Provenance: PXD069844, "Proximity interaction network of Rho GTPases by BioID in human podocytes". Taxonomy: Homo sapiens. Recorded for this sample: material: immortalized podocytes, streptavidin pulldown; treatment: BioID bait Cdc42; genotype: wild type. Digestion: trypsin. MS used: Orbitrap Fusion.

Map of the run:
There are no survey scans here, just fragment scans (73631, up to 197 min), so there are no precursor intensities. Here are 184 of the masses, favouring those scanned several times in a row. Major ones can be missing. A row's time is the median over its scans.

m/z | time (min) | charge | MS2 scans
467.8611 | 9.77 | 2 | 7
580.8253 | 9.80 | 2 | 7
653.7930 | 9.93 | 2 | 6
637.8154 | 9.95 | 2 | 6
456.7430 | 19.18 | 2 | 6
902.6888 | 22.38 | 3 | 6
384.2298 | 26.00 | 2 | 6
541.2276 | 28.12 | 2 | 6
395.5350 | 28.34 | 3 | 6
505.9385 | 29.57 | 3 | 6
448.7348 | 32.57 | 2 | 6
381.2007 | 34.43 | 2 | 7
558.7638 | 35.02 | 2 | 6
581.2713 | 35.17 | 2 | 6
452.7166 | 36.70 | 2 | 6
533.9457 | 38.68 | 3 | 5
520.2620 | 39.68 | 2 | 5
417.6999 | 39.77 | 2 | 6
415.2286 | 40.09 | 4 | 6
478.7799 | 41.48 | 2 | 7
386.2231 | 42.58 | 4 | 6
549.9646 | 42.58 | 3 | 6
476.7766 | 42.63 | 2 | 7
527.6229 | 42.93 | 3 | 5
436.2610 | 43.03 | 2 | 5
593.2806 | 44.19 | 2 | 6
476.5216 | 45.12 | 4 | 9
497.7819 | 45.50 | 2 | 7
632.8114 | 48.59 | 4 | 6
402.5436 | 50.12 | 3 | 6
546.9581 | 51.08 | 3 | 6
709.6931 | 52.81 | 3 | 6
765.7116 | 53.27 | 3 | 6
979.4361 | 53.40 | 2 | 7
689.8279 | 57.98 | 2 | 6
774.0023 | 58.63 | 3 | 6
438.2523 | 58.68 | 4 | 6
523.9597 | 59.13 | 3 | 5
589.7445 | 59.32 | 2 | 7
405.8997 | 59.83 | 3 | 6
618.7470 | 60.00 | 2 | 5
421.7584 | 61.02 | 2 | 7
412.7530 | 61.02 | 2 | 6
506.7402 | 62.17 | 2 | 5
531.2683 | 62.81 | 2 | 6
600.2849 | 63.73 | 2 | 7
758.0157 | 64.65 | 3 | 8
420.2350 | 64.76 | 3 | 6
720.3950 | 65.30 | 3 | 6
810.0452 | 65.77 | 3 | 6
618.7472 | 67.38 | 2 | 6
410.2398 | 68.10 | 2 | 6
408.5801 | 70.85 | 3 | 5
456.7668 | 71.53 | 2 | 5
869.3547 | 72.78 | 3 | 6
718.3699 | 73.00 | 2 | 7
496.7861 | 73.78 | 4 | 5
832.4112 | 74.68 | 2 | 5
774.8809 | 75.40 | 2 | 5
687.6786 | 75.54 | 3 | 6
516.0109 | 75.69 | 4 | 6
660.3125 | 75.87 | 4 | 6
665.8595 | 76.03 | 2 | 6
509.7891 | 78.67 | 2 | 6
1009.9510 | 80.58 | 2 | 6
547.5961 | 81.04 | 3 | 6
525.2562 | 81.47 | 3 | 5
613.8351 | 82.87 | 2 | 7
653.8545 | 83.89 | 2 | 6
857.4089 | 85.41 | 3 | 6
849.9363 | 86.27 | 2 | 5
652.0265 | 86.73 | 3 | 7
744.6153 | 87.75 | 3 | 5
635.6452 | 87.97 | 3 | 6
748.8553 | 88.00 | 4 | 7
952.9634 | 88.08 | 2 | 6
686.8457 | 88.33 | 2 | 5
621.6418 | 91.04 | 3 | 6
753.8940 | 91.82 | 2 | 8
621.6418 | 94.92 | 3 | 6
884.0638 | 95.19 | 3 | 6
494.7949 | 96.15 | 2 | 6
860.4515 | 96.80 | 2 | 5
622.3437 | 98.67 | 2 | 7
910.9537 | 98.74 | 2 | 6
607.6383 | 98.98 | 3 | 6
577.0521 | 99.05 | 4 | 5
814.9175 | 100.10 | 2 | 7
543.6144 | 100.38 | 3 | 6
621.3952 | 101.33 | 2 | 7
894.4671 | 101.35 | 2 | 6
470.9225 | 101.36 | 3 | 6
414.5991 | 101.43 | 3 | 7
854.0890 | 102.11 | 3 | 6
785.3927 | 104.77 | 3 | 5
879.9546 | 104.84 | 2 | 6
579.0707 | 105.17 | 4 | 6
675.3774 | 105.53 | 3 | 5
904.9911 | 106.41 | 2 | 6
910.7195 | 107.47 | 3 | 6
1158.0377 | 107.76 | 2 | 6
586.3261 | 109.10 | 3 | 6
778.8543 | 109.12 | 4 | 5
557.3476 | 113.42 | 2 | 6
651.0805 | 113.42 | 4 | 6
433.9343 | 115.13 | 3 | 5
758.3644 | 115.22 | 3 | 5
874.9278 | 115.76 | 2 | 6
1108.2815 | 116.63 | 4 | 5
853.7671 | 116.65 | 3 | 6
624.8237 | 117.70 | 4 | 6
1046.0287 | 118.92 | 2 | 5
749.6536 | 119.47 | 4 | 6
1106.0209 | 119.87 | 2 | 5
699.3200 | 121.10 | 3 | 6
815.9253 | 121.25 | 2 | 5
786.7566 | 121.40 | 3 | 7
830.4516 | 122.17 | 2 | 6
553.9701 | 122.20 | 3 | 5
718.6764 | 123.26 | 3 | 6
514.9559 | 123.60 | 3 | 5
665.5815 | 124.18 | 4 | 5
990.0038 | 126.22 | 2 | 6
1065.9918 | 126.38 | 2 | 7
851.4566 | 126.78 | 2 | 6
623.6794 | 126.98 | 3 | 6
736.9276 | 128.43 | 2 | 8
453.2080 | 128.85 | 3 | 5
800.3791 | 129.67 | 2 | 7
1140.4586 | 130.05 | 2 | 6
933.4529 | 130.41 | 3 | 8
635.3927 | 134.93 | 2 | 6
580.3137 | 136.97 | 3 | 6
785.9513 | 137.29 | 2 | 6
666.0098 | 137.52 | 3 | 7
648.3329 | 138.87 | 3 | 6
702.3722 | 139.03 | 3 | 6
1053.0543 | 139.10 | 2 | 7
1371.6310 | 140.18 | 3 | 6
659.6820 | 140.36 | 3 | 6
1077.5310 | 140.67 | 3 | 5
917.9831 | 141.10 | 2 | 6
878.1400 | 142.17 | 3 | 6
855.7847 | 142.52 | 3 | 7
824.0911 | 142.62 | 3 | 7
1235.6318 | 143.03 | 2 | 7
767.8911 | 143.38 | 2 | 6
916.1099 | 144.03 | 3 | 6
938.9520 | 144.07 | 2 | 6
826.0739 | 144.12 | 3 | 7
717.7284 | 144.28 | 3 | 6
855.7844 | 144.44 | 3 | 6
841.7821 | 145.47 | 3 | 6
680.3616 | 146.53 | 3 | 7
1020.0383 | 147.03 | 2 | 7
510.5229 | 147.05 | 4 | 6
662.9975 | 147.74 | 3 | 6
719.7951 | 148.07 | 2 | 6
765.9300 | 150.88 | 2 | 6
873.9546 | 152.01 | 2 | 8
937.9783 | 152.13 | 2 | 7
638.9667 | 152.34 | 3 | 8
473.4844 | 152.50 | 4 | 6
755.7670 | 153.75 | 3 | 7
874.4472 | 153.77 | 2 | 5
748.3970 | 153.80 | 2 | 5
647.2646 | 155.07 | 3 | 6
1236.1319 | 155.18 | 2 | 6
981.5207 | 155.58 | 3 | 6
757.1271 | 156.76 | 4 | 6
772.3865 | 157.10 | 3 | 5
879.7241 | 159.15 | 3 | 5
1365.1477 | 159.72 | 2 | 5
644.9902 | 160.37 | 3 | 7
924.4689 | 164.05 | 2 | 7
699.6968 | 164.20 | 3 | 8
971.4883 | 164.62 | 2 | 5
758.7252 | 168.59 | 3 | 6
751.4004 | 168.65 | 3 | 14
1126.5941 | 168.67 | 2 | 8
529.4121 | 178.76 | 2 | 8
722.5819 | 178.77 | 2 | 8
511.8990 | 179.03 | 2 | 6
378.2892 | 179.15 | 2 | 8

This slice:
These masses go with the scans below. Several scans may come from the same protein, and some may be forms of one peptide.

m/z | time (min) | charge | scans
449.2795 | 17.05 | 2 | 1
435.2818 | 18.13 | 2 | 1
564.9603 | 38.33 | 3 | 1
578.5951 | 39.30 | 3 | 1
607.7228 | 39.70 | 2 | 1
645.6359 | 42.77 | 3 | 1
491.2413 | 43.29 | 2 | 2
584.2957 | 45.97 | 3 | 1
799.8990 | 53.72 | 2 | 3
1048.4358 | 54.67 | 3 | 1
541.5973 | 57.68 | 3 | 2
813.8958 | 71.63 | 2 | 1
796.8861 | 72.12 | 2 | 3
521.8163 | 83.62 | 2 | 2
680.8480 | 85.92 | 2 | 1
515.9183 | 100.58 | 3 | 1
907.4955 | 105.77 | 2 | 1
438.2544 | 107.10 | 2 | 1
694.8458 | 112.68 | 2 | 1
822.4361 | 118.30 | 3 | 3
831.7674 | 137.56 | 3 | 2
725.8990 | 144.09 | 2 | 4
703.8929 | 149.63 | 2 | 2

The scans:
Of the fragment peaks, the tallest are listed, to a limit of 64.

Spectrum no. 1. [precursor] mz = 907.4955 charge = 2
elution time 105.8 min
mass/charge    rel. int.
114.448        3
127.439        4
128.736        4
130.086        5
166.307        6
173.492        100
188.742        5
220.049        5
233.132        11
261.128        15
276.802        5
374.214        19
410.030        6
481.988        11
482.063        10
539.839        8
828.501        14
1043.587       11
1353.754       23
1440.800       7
Potential peptides:
  M(ox)LLSPGGVSQPLTASLAR (confidence 90%)
Peak identities: 1353.754 (y14); 374.214 (b3); 261.128 (b2); 828.501 (y8); 233.132 (a2); 1043.587 (y10); 1440.800 (y15)

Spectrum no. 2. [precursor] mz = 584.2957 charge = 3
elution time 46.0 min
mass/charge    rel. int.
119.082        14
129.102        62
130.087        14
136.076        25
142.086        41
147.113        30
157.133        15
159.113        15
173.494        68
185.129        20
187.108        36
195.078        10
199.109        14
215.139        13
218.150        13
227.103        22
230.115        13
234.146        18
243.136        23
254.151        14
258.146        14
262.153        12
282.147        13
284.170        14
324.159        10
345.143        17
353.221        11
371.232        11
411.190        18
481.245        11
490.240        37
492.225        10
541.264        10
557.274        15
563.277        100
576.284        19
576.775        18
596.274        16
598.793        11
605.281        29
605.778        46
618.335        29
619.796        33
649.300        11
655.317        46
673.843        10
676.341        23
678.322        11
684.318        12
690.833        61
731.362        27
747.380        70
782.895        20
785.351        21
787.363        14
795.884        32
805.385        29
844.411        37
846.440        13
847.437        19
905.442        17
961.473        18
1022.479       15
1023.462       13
Potential peptides:
  K(cm)ALAAGGYDVEKNNSR (confidence 75%)
Peak identities: 747.380 (y6); 690.833 (y13++); 655.317 (y12++); 490.240 (y4); 619.796 (y11++); 618.335 (y5); 136.076 (Y immonium); 782.895 (y15++); 961.473 (y8); 905.442 (b9); 159.113 (a1); 258.146 (b2); 262.153 (y2); 371.232 (b3); 481.245 (y8++); 353.221 (b3-H2O)

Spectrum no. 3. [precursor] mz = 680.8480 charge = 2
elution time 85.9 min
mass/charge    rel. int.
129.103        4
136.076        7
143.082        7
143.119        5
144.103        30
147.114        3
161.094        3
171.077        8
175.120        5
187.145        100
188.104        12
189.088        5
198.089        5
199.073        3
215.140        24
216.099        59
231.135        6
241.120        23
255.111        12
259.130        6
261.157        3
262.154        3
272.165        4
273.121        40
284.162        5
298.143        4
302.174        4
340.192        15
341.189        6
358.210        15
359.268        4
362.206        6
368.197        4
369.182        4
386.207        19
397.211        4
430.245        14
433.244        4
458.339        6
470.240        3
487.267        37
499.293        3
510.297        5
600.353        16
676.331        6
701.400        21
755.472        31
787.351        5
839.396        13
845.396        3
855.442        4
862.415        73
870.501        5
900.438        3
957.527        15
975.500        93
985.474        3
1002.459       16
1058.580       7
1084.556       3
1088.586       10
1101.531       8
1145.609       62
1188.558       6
Potential peptides:
  NTGIIC(cm)TIGPASR (confidence 99%)
Peak identities: 975.500 (y9); 862.415 (y8); 1145.609 (y11); 216.099 (b2); 273.121 (b3); 487.267 (y5); 701.400 (y7); 386.207 (b4); 600.353 (y6); 358.210 (a4); 430.245 (y4); 188.104 (a2); 255.111 (b3-H2O); 1088.586 (y10); 198.089 (b2-H2O); 175.120 (y1); 368.197 (b4-H2O); 272.165 (int(TGI)); 369.182 (b4-NH3); 199.073 (b2-NH3); 845.396 (y8-NH3); 499.293 (b5); 470.240 (y5-NH3); 262.154 (y2)
Looks chimeric with: TISTSDPAEVLVK, charge 2, m/z 680.37; its peaks: 147.114 (y1); 215.140 (b2); 302.174 (b3); 359.268 (y3); 458.339 (y4); 755.472 (y7); 870.501 (y8); 957.527 (y9); 1058.580 (y10)

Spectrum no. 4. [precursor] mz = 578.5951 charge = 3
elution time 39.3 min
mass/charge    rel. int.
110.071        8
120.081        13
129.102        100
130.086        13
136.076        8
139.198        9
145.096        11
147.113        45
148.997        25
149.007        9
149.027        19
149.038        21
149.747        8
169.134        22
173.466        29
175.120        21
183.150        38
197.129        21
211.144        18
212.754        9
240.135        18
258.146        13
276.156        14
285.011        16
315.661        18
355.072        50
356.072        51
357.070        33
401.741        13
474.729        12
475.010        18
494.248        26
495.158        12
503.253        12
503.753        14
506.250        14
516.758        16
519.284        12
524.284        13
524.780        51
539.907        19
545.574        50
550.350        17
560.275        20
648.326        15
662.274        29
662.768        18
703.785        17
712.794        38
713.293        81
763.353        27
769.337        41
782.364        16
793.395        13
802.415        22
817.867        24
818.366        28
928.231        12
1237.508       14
Potential peptides:
  VPLTSNDDEDEDKEK (confidence 99%)
Peak identities: 129.102 (y1-H2O); 545.574 (y14+++); 147.113 (y1); 769.337 (y13++); 712.794 (y12++); 662.274 (y11++); 818.366 (y14++ iso1); 763.353 (y6); 817.867 (y14++); 169.134 (a2); 197.129 (b2); 315.661 (y5-H2O++); 703.785 (y12-H2O++); 648.326 (y5); 276.156 (y2); 130.086 (y1-NH3); 258.146 (y2-H2O); 519.284 (y4)

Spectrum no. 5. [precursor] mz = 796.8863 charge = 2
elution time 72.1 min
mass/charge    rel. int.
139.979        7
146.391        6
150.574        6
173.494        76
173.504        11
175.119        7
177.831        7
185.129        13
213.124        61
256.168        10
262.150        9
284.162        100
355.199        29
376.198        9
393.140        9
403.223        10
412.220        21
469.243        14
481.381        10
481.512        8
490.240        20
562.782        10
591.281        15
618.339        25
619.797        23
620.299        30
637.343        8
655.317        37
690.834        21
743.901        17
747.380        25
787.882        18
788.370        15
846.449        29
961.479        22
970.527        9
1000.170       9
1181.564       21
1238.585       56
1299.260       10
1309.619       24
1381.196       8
Potential peptides:
  (fo)-ALAAGGYDVEKNNSR (confidence 90%)
Peak identities: 284.162 (b3); 213.124 (b2); 1238.585 (y11); 655.317 (y12++); 620.299 (y11++ iso1); 355.199 (b4); 846.449 (y7); 618.339 (y5); 747.380 (y6); 1309.619 (y12); 619.797 (y11++); 961.479 (y8); 690.834 (y13++); 1181.564 (y10); 412.220 (b5); 490.240 (y4); 787.882 (prec-H2O++); 591.281 (y10++); 788.370 (prec-NH3++); 469.243 (b6); 185.129 (a2); 562.782 (y9++); 256.168 (a3); 393.140 (int(GGYD)); 376.198 (y3); 262.150 (y2); 175.119 (y1)

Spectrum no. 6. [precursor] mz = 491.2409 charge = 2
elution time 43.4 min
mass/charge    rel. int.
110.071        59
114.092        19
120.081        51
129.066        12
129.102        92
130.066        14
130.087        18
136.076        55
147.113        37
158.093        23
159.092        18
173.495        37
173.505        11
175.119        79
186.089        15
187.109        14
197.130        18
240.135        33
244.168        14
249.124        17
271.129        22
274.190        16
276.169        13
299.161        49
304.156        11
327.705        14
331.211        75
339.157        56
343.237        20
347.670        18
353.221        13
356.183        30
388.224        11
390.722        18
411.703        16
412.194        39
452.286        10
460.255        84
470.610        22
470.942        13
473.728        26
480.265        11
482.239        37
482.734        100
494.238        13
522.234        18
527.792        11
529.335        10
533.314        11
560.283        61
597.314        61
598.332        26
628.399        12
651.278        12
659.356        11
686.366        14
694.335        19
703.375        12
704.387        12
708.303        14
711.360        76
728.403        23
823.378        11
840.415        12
Potential peptides:
  (fo)-IENHEGVR (confidence 85%)
Peak identities: 482.734 (prec-NH3++); 460.255 (y4); 175.119 (y1); 711.360 (y6); 331.211 (y3); 597.314 (y5); 110.071 (H immonium); 299.161 (y5++); 412.194 (y7-NH3++); 482.239 (prec-H2O++); 356.183 (y6++); 158.093 (y1-NH3); 271.129 (b2); 114.092 (a1); 694.335 (y6-NH3); 522.234 (b4); 347.670 (y6-NH3++); 274.190 (y2); 411.703 (y7-H2O++); 708.303 (b6); 494.238 (a4); 651.278 (b5); 823.378 (y7-NH3)

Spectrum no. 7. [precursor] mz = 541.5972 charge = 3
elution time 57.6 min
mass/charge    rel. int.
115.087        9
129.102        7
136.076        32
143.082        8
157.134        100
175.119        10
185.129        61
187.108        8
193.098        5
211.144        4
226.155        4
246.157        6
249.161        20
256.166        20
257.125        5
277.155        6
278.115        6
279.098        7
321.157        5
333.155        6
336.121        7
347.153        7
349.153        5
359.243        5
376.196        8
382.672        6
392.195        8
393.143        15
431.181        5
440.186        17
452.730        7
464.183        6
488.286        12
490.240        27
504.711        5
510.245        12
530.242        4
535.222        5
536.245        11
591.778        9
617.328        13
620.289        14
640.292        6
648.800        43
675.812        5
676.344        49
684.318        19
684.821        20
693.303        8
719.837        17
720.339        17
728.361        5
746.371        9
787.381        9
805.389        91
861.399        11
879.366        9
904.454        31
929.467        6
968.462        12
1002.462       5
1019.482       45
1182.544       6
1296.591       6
Against scan 5, this peptide measures about 30.01 Da heavier. The peaks in common include that scan's y1, y3 and y4.
Potential peptides:
  ALAAGGYDVEK(cm)NNSR (confidence 75%)
Peak identities: 157.134 (a2); 805.389 (y6); 185.129 (b2); 676.344 (y5); 1019.482 (y8); 648.800 (y11++); 136.076 (Y immonium); 904.454 (y7); 490.240 (y4); 256.166 (b3); 684.821 (y12++ iso1); 684.318 (y12++); 720.339 (y13++ iso1); 719.837 (y13++); 393.143 (int(GGYD)); 620.289 (y10++); 510.245 (y8++); 175.119 (y1); 591.778 (y9++); 787.381 (y6-H2O); 115.087 (int(AA-CO)); 376.196 (y3); 143.082 (int(AA)); 336.121 (int(GYD)); 452.730 (y7++); 279.098 (int(YD)); 1296.591 (y11); 640.292 (y11-NH3++); 278.115 (int(GGY)); 1182.544 (y9); 349.153 (int(AGGY)); 257.125 (int(AAGG)); 1002.462 (y8-NH3)

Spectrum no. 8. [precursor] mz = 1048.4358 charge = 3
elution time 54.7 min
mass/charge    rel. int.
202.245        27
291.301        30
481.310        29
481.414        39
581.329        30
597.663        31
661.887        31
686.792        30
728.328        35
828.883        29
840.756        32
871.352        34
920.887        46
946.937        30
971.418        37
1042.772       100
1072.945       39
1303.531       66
Potential peptides:
  (fo)-NKDQSEQETSDADQHVTSNASDSESSYR (confidence 15%)
  NKDQS(fo)EQETSDADQHVTSNASDSESSYR (confidence 5%)
  NKDQSEQETS(fo)DADQHVTSNASDSESSYR (confidence 5%)
The site of the modification is ambiguous.
Peak identities (first sequence): 1042.772 (prec-NH3+++); 1303.531 (y12); 920.887 (b16++); 971.418 (b17++); 728.328 (y6); 871.352 (b15++)

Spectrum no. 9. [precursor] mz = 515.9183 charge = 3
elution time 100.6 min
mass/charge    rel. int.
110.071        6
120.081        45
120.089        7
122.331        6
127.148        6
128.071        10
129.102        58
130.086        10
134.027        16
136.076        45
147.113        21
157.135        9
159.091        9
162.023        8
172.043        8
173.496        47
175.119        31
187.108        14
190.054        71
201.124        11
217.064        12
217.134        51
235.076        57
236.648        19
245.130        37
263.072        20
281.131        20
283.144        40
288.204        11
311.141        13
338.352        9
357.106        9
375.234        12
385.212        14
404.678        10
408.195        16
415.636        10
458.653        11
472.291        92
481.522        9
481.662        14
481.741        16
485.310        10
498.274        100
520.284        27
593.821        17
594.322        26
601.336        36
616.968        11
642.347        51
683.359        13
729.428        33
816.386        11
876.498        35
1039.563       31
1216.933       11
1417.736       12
Potential peptides:
  C(cm)TPFYFKEPSLR (confidence 99%)
Peak identities: 472.291 (y4); 235.076 (a2); 217.134 (int(PF-CO)); 642.347 (y10++); 120.081 (F immonium); 136.076 (Y immonium); 283.144 (int(FY-CO)); 245.130 (int(PF)); 601.336 (y5); 876.498 (y7); 729.428 (y6); 1039.563 (y8); 175.119 (y1); 520.284 (y8++); 263.072 (b2); 236.648 (y4++); 593.821 (y9++); 134.027 (a1); 408.195 (int(PFY)); 311.141 (int(FY)); 683.359 (int(PFYFK)); 375.234 (y3); 288.204 (y2); 201.124 (int(SL))

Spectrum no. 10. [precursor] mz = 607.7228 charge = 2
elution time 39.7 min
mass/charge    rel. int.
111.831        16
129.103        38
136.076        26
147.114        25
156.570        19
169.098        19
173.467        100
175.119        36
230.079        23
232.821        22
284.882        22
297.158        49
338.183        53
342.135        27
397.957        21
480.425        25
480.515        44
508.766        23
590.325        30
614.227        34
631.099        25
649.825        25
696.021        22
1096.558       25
Potential peptides:
  DNENQC(cm)DYR (confidence 98%)
Peak identities: 338.183 (y2); 175.119 (y1); 614.227 (y4); 136.076 (Y immonium); 230.079 (b2)

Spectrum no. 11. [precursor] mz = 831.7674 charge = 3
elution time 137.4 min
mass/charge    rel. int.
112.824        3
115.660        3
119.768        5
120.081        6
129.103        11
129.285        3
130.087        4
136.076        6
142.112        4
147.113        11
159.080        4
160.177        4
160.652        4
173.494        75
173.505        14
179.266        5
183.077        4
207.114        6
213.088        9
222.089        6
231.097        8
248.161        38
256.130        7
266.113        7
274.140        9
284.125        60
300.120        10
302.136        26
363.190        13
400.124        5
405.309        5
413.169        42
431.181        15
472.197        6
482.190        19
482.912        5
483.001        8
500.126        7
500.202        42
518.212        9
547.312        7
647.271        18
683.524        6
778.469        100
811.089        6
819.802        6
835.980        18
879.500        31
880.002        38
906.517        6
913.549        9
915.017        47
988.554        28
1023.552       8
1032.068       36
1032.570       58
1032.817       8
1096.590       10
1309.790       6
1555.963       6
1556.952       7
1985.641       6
Potential peptides:
  (fo)-TATESFASDPILYRPVAVALDTK (confidence 90%)
Peak identities: 778.469 (y14++); 284.125 (b3-H2O); 1032.570 (y19++ iso1); 915.017 (y17++); 413.169 (b4-H2O); 500.202 (b5-H2O); 248.161 (y2); 880.002 (y16++ iso1); 1032.068 (y19++); 879.500 (y16++); 988.554 (y18++); 302.136 (b3); 647.271 (b6-H2O); 835.980 (y15++); 431.181 (b4); 363.190 (y3); 147.113 (y1); 129.103 (y1-H2O); 300.120 (int(SDP)); 1096.590 (y20++); 213.088 (int(DP)); 274.140 (a3); 518.212 (b5); 231.097 (int(TE)); 1023.552 (y19-NH3++); 547.312 (y5); 120.081 (F immonium); 136.076 (Y immonium); 183.077 (b2-H2O); 130.087 (y1-NH3)

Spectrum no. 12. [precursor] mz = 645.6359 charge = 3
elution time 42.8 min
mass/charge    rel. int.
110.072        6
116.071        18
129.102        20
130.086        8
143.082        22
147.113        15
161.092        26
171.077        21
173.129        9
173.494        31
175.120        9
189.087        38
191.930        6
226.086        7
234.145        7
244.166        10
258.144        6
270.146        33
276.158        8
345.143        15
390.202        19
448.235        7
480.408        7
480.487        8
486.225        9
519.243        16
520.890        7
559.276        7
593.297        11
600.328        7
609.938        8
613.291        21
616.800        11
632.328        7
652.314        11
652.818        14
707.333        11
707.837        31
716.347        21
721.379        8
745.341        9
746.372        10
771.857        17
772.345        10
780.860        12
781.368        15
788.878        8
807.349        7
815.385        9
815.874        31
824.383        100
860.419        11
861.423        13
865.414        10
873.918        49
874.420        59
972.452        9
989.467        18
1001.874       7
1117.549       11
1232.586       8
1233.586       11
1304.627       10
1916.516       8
Potential peptides:
  STVSEQADKENNLENEK (confidence 99%)
Peak identities: 824.383 (y14++); 874.420 (y15++ iso1); 873.918 (y15++); 189.087 (b2); 270.146 (b3-H2O); 707.837 (y12-NH3++); 815.874 (y14-NH3++); 161.092 (a2); 171.077 (b2-H2O); 716.347 (y12++); 129.102 (y1-H2O); 390.202 (y3); 989.467 (y8); 771.857 (y13-H2O++); 519.243 (y4); 781.368 (y13++ iso1); 345.143 (int(SEQ)); 147.113 (y1); 652.818 (y11++ iso1); 780.860 (y13++); 707.333 (y12-H2O++); 1117.549 (y9); 616.800 (y10++); 860.419 (y7); 1233.586 (y10 iso1); 652.314 (y11++); 746.372 (y6); 865.414 (y15-NH3++); 772.345 (y13-NH3++); 486.225 (b5-H2O); 815.385 (y14-H2O++); 972.452 (y8-NH3); 1232.586 (y10); 276.158 (y2); 130.086 (y1-NH3); 632.328 (y5); 559.276 (y9++); 258.144 (y2-H2O)

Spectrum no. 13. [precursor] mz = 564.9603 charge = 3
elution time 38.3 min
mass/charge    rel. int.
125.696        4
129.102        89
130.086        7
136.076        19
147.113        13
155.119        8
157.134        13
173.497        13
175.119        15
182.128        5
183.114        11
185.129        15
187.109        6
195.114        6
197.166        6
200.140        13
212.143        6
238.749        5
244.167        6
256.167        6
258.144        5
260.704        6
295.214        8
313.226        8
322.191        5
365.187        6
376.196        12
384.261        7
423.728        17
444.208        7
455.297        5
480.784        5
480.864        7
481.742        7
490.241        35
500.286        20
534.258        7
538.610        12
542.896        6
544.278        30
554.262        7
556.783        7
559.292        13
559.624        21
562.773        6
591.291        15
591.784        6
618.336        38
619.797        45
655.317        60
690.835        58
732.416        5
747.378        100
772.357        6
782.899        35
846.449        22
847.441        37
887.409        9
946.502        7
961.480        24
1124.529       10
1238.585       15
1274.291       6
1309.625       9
Relative to scan 5, the neutral mass is about 100.10 Da heavier. The peaks in common include scan 5's y8, y9++, y10++, y11, y11++, y12, y12++ and y13++. Moved by the same mass: that scan's b2 to 313.226 (b3 here), b3 to 384.261 (b4 here), b4 to 455.297 (b5 here).
Potential peptides:
  KALAAGGYDVEKNNSR (confidence 99%)
Peak identities: 747.378 (y6); 655.317 (y12++); 690.835 (y13++); 619.797 (y11++); 618.336 (y5); 847.441 (b9); 782.899 (y15++); 490.241 (y4); 961.480 (y8); 846.449 (y7); 559.624 (prec-NH3+++ iso1); 136.076 (Y immonium); 423.728 (y7++); 1238.585 (y11); 591.291 (y10++); 175.119 (y1); 185.129 (int(AL)); 559.292 (prec-NH3+++); 200.140 (b2); 157.134 (int(AL-CO)); 376.196 (y3); 183.114 (b2-NH3); 1124.529 (y9); 1309.625 (y12); 313.226 (b3); 295.214 (b3-H2O); 946.502 (b10); 554.262 (y9-NH3++); 384.261 (b4); 256.167 (int(ALA)); 562.773 (y9++); 365.187 (y6-H2O++); 732.416 (b8); 182.128 (b2-H2O); 455.297 (b5)

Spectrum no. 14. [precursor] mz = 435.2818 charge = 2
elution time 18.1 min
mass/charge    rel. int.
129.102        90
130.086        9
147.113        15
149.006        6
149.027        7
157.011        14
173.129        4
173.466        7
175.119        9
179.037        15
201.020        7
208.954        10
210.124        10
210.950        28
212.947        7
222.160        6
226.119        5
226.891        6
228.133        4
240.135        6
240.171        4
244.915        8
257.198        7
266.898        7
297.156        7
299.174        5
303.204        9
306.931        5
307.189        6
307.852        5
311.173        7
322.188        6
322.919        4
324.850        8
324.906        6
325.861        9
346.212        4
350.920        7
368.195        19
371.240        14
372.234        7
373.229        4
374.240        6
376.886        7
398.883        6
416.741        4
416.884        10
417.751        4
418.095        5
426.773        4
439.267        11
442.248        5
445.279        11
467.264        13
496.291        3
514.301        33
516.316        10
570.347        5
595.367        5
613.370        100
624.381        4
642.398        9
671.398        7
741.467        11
Potential peptides:
  KKPAAAGVK (confidence 99%)
Peak identities: 613.370 (y7); 129.102 (y1-H2O); 368.195 (int(PAAAG)); 147.113 (y1); 371.240 (y8++); 467.264 (int(PAAAGV)); 445.279 (y5); 741.467 (y8); 516.316 (y6); 303.204 (y3); 130.086 (y1-NH3); 257.198 (b2); 311.173 (int(PAAA)); 307.189 (y7++); 374.240 (y4); 240.135 (int(PAA)); 299.174 (int(AAGV)); 426.773 (prec-NH3++); 624.381 (b7); 228.133 (int(AGV)); 240.171 (b2-NH3)

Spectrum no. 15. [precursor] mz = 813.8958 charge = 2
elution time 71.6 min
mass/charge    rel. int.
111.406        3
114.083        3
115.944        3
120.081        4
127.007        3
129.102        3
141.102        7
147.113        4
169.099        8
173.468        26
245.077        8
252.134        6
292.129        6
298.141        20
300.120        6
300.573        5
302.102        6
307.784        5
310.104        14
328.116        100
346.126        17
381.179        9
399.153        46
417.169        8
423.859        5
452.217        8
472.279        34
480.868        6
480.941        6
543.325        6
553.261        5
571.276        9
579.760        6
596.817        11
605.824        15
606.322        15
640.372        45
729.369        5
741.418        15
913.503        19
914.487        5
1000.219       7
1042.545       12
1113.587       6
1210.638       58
Potential peptides:
  (fo)-SETAPAETATPAPVEK (confidence 80%)
  S(fo)ETAPAETATPAPVEK (confidence 5%)
The site of the modification is ambiguous.
Peak identities (first sequence): 328.116 (b3-H2O); 1210.638 (y12); 399.153 (b4-H2O); 640.372 (y6); 472.279 (y4); 298.141 (int(PAE)); 913.503 (y9); 346.126 (b3); 606.322 (y12++ iso1); 605.824 (y12++); 741.418 (y7); 1042.545 (y10); 596.817 (y12-H2O++); 571.276 (int(PAETAT)); 169.099 (int(AP)); 417.169 (b4); 245.077 (b2); 141.102 (int(AP-CO)); 1113.587 (y11); 543.325 (y5); 147.113 (y1); 129.102 (y1-H2O)

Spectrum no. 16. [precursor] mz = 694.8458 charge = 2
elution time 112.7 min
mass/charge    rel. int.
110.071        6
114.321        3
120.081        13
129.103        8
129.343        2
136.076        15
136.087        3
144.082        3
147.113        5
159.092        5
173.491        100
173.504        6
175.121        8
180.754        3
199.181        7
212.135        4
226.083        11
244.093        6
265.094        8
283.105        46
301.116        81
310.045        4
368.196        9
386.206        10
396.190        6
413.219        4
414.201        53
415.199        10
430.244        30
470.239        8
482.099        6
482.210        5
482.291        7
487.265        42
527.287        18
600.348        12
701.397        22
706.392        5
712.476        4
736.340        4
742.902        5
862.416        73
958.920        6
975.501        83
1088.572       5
Relative to scan 3, this peptide measures about 28.00 Da heavier. Shared peaks include that scan's y1, y4, y5, y6, y7, y8, y9 and y10. Shifted by that mass: that scan's b2 to 244.093, b3 to 301.116, b4 to 414.201, b5 to 527.287.
Potential peptides:
  (fo)-NTGIIC(cm)TIGPASR (confidence 90%)
Peak identities: 975.501 (y9); 301.116 (b3); 862.416 (y8); 414.201 (b4); 283.105 (b3-H2O); 487.265 (y5); 430.244 (y4); 701.397 (y7); 527.287 (b5); 600.348 (y6); 226.083 (b2-H2O); 386.206 (a4); 175.121 (y1); 470.239 (y5-NH3); 396.190 (b4-H2O); 244.093 (b2); 1088.572 (y10); 413.219 (y4-NH3)

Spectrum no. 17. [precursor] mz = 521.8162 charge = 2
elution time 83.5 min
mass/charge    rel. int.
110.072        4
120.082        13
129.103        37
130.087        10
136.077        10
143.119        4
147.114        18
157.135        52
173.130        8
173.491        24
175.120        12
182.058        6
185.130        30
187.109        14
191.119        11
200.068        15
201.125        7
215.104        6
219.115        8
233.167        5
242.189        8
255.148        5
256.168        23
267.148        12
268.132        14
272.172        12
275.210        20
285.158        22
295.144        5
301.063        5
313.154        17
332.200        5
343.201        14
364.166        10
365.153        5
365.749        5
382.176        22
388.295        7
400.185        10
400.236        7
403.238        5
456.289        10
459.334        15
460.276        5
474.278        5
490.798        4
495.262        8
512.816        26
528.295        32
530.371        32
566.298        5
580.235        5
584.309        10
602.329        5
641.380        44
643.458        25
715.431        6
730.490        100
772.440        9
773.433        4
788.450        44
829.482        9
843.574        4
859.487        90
Potential peptides:
  (fo)-NGLSLAALKK (confidence 85%)
Peak identities: 730.490 (y7); 129.103 (y1-H2O); 530.371 (y5); 512.816 (prec-H2O++); 643.458 (y6); 256.168 (int(LAA)); 285.158 (a3); 382.176 (b4-H2O); 275.210 (y2); 147.114 (y1); 313.154 (b3); 459.334 (y4); 200.068 (b2); 343.201 (int(SLAA)); 584.309 (b6); 130.087 (y1-NH3); 400.185 (b4); 495.262 (b5-H2O); 388.295 (y3); 182.058 (b2-H2O); 365.749 (y7++); 295.144 (b3-H2O); 566.298 (b6-H2O); 843.574 (y8)

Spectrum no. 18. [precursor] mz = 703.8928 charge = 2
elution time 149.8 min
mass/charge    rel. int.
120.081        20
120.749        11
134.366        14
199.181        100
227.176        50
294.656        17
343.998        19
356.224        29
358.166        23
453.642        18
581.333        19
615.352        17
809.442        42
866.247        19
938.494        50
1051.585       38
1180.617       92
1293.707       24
Potential peptides:
  ILEIEDLFSSLK (confidence 99%)
Peak identities: 199.181 (a2); 1180.617 (y10); 227.176 (b2); 938.494 (y8); 809.442 (y7); 1051.585 (y9); 356.224 (b3); 1293.707 (y11); 358.166 (int(IED)); 120.081 (F immonium); 581.333 (y5)

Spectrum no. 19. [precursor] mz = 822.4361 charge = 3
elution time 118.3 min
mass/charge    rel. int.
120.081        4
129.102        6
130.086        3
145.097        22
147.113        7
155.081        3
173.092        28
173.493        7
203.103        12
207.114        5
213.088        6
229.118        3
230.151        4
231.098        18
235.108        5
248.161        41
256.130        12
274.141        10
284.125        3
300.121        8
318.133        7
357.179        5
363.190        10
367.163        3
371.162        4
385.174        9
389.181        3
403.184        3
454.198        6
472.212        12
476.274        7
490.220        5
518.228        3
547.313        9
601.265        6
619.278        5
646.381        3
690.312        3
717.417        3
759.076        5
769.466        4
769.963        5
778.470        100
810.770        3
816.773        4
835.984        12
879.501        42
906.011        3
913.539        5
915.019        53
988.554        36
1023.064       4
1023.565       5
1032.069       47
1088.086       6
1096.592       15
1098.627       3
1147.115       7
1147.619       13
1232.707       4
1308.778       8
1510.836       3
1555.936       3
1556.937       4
Relative to scan 11, the neutral mass is about 27.99 Da lighter. Shared peaks include that scan's y5, y14++, y15++, y16++, y17++, y18++, y19++ and y20++. Moved by the same mass: that scan's b3 to 274.141, b4 to 403.184, b5 to 490.220.
Potential peptides:
  TATESFASDPILYRPVAVALDTK (confidence 99%)
Peak identities: 778.470 (y14++); 915.019 (y17++); 1032.069 (y19++); 879.501 (y16++); 248.161 (y2); 988.554 (y18++); 173.092 (b2); 145.097 (a2); 231.098 (int(TE)); 1096.592 (y20++); 1147.619 (y21++ iso1); 203.103 (int(TE-CO)); 256.130 (b3-H2O); 835.984 (y15++); 472.212 (b5-H2O); 274.141 (b3); 363.190 (y3); 385.174 (b4-H2O); 547.313 (y5); 300.121 (int(SDP)); 1147.115 (y21++); 318.133 (int(TES)); 147.113 (y1); 476.274 (y4); 213.088 (int(DP)); 129.102 (y1-H2O); 1088.086 (y20-NH3++); 1023.565 (y19-NH3++); 235.108 (int(SF)); 769.963 (y14-NH3++); 913.539 (y9); 490.220 (b5); 619.278 (b6-H2O); 207.114 (int(SF-CO)); 769.466 (y14-H2O++); 230.151 (y2-H2O); 120.081 (F immonium); 816.773 (prec-NH3+++); 1556.937 (y14 iso1); 1232.707 (y11); 1023.064 (y19-H2O++); 1555.936 (y14); 229.118 (int(LD)); 403.184 (b4); 130.086 (y1-NH3); 646.381 (y6); 690.312 (b7-H2O); 717.417 (y7); 155.081 (b2-H2O); 906.011 (y17-H2O++)

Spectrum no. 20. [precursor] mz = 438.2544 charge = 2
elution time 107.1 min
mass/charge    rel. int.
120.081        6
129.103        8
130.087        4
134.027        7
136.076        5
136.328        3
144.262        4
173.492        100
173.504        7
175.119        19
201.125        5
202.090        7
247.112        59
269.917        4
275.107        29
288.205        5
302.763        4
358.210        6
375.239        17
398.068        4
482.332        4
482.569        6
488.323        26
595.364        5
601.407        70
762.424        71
Potential peptides:
  IC(cm)LLSLR (confidence 99%)
Peak identities: 762.424 (y6); 601.407 (y5); 247.112 (a2); 275.107 (b2); 488.323 (y4); 175.119 (y1); 375.239 (y3); 358.210 (y3-NH3); 201.125 (int(LS)); 288.205 (y2)

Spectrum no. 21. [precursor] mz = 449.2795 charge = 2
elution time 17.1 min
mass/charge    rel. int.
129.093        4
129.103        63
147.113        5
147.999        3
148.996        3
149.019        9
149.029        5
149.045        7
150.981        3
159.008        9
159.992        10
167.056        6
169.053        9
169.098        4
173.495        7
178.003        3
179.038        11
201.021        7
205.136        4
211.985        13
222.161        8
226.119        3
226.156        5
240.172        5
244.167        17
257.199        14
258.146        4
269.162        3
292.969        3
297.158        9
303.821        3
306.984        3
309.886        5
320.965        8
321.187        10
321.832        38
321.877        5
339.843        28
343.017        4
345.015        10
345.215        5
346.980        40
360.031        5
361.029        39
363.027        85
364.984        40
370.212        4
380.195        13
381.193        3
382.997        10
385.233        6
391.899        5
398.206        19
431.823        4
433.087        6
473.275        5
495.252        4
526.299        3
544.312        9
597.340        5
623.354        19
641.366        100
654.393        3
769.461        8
Potential peptides:
  KKPAGATPK (confidence 99%)
Peak identities: 641.366 (y7); 129.103 (y1-H2O); 398.206 (int(PAGAT)); 623.354 (y7-H2O); 244.167 (y2); 257.199 (b2); 321.187 (y7++); 544.312 (y6); 297.158 (int(PAGA)); 769.461 (y8); 385.233 (y8++); 226.156 (y2-H2O); 240.172 (b2-NH3); 473.275 (y5); 345.215 (y3); 147.113 (y1); 526.299 (y6-H2O); 654.393 (b7); 226.119 (int(PAG))

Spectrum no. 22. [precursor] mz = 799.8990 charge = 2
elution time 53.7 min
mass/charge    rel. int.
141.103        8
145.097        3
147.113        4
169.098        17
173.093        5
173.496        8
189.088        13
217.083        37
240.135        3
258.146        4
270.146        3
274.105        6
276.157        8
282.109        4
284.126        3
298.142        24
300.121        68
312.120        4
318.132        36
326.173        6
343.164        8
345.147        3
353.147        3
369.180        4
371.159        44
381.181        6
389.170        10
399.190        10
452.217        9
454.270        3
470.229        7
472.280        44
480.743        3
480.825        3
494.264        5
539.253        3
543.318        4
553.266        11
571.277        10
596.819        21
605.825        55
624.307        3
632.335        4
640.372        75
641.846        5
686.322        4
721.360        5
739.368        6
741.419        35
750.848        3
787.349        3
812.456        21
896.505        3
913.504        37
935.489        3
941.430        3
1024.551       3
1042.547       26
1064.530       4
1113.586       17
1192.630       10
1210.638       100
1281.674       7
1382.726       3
Potential peptides:
  SETAPAETATPAPVEK (confidence 99%)
Peak identities: 1210.638 (y12); 640.372 (y6); 300.121 (b3-H2O); 605.825 (y12++); 472.280 (y4); 371.159 (b4-H2O); 217.083 (b2); 913.504 (y9); 318.132 (b3); 741.419 (y7); 1042.547 (y10); 298.142 (int(PAE)); 812.456 (y8); 596.819 (y12-H2O++); 169.098 (int(AP)); 1113.586 (y11); 189.088 (a2); 571.277 (int(PAETAT)); 399.190 (int(ETAP)); 1192.630 (y12-H2O); 389.170 (b4); 276.157 (y2); 141.103 (int(AP-CO)); 470.229 (int(PAETA)); 1281.674 (y13); 326.173 (int(PVE)); 494.264 (int(PAPVE)); 173.093 (int(TA)); 258.146 (y2-H2O); 147.113 (y1); 543.318 (y5); 632.335 (y13-H2O++); 369.180 (int(APAE)); 787.349 (b8); 941.430 (b10-H2O); 270.146 (int(TAP)); 539.253 (b6-H2O); 454.270 (y4-H2O); 145.097 (int(TA-CO)); 240.135 (int(APA)); 1382.726 (y14)

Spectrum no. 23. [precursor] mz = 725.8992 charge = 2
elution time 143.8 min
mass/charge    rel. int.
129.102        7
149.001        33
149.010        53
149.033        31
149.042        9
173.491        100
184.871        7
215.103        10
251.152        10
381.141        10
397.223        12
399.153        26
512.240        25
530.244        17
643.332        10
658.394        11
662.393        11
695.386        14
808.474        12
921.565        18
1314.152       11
Potential peptides:
  HHGPTITAKLYGR (confidence 60%)
Peak identities: 512.240 (b5-H2O); 921.565 (y8); 530.244 (b5); 808.474 (y7); 643.332 (b6)

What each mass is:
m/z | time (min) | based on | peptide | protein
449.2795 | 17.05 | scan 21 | KKPAGATPK | H1-5
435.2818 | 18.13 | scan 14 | KKPAAAGVK | H1-5
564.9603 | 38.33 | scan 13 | KALAAGGYDVEKNNSR | H1-5
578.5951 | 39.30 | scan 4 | VPLTSNDDEDEDKEK | SGO2
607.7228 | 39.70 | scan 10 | DNENQC(cm)DYR | SGO2
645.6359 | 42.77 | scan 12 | STVSEQADKENNLENEK | SGO2
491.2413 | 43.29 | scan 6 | (fo)-IENHEGVR | PKM
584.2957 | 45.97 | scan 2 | K(cm)ALAAGGYDVEKNNSR (uncertain) | H1-5, if the peptide is right
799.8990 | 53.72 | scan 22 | SETAPAETATPAPVEK | H1-5
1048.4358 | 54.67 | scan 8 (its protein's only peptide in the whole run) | (fo)-NKDQSEQETSDADQHVTSNASDSESSYR (only a guess) | DLG1, if the peptide is right (rests on one peptide)
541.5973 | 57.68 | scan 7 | ALAAGGYDVEK(cm)NNSR (uncertain) | H1-5, if the peptide is right
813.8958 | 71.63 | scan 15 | (fo)-SETAPAETATPAPVEK (site uncertain) | H1-5
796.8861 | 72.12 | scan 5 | (fo)-ALAAGGYDVEKNNSR | H1-5
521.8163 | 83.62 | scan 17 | (fo)-NGLSLAALKK | H1-5
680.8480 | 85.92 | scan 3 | NTGIIC(cm)TIGPASR | PKM
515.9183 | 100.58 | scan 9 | C(cm)TPFYFKEPSLR | SGO2
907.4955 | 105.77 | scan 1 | M(ox)LLSPGGVSQPLTASLAR | CCDC137
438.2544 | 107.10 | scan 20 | IC(cm)LLSLR | PALS1
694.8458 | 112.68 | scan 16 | (fo)-NTGIIC(cm)TIGPASR | PKM
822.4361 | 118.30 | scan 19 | TATESFASDPILYRPVAVALDTK | PKM
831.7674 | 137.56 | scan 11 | (fo)-TATESFASDPILYRPVAVALDTK | PKM
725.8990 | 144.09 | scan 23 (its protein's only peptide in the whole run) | HHGPTITAKLYGR (uncertain) | AMBP, if the peptide is right (rests on one peptide)
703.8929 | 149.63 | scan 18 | ILEIEDLFSSLK | PALS1

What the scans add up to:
- Scans 3, 6, 11, 16 and 19: 3 peptides of Pyruvate kinase PKM (PKM, P14618). These scans cover residues 44-56, 93-115 and 271-278 of its 531 residues.
- Scans 4, 9, 10 and 12: 4 peptides of Shugoshin 2 (SGO2, Q562F6). These scans cover residues 159-173, 676-684, 1107-1123 and 1249-1260 of its 1265 residues.
- Scans 5, 13, 14, 15, 17, 21 and 22: 6 peptides of Histone H1.5 (H1-5, P16401). These scans cover residues 2-17, 58-82, 132-140 and 160-168 of its 226 residues. Scans 2 and 7 may belong here too.
- Scans 18 and 20: 2 peptides of Protein PALS1 (PALS1, Q8N3R9). These scans cover residues 121-132 and 572-578 of its 675 residues.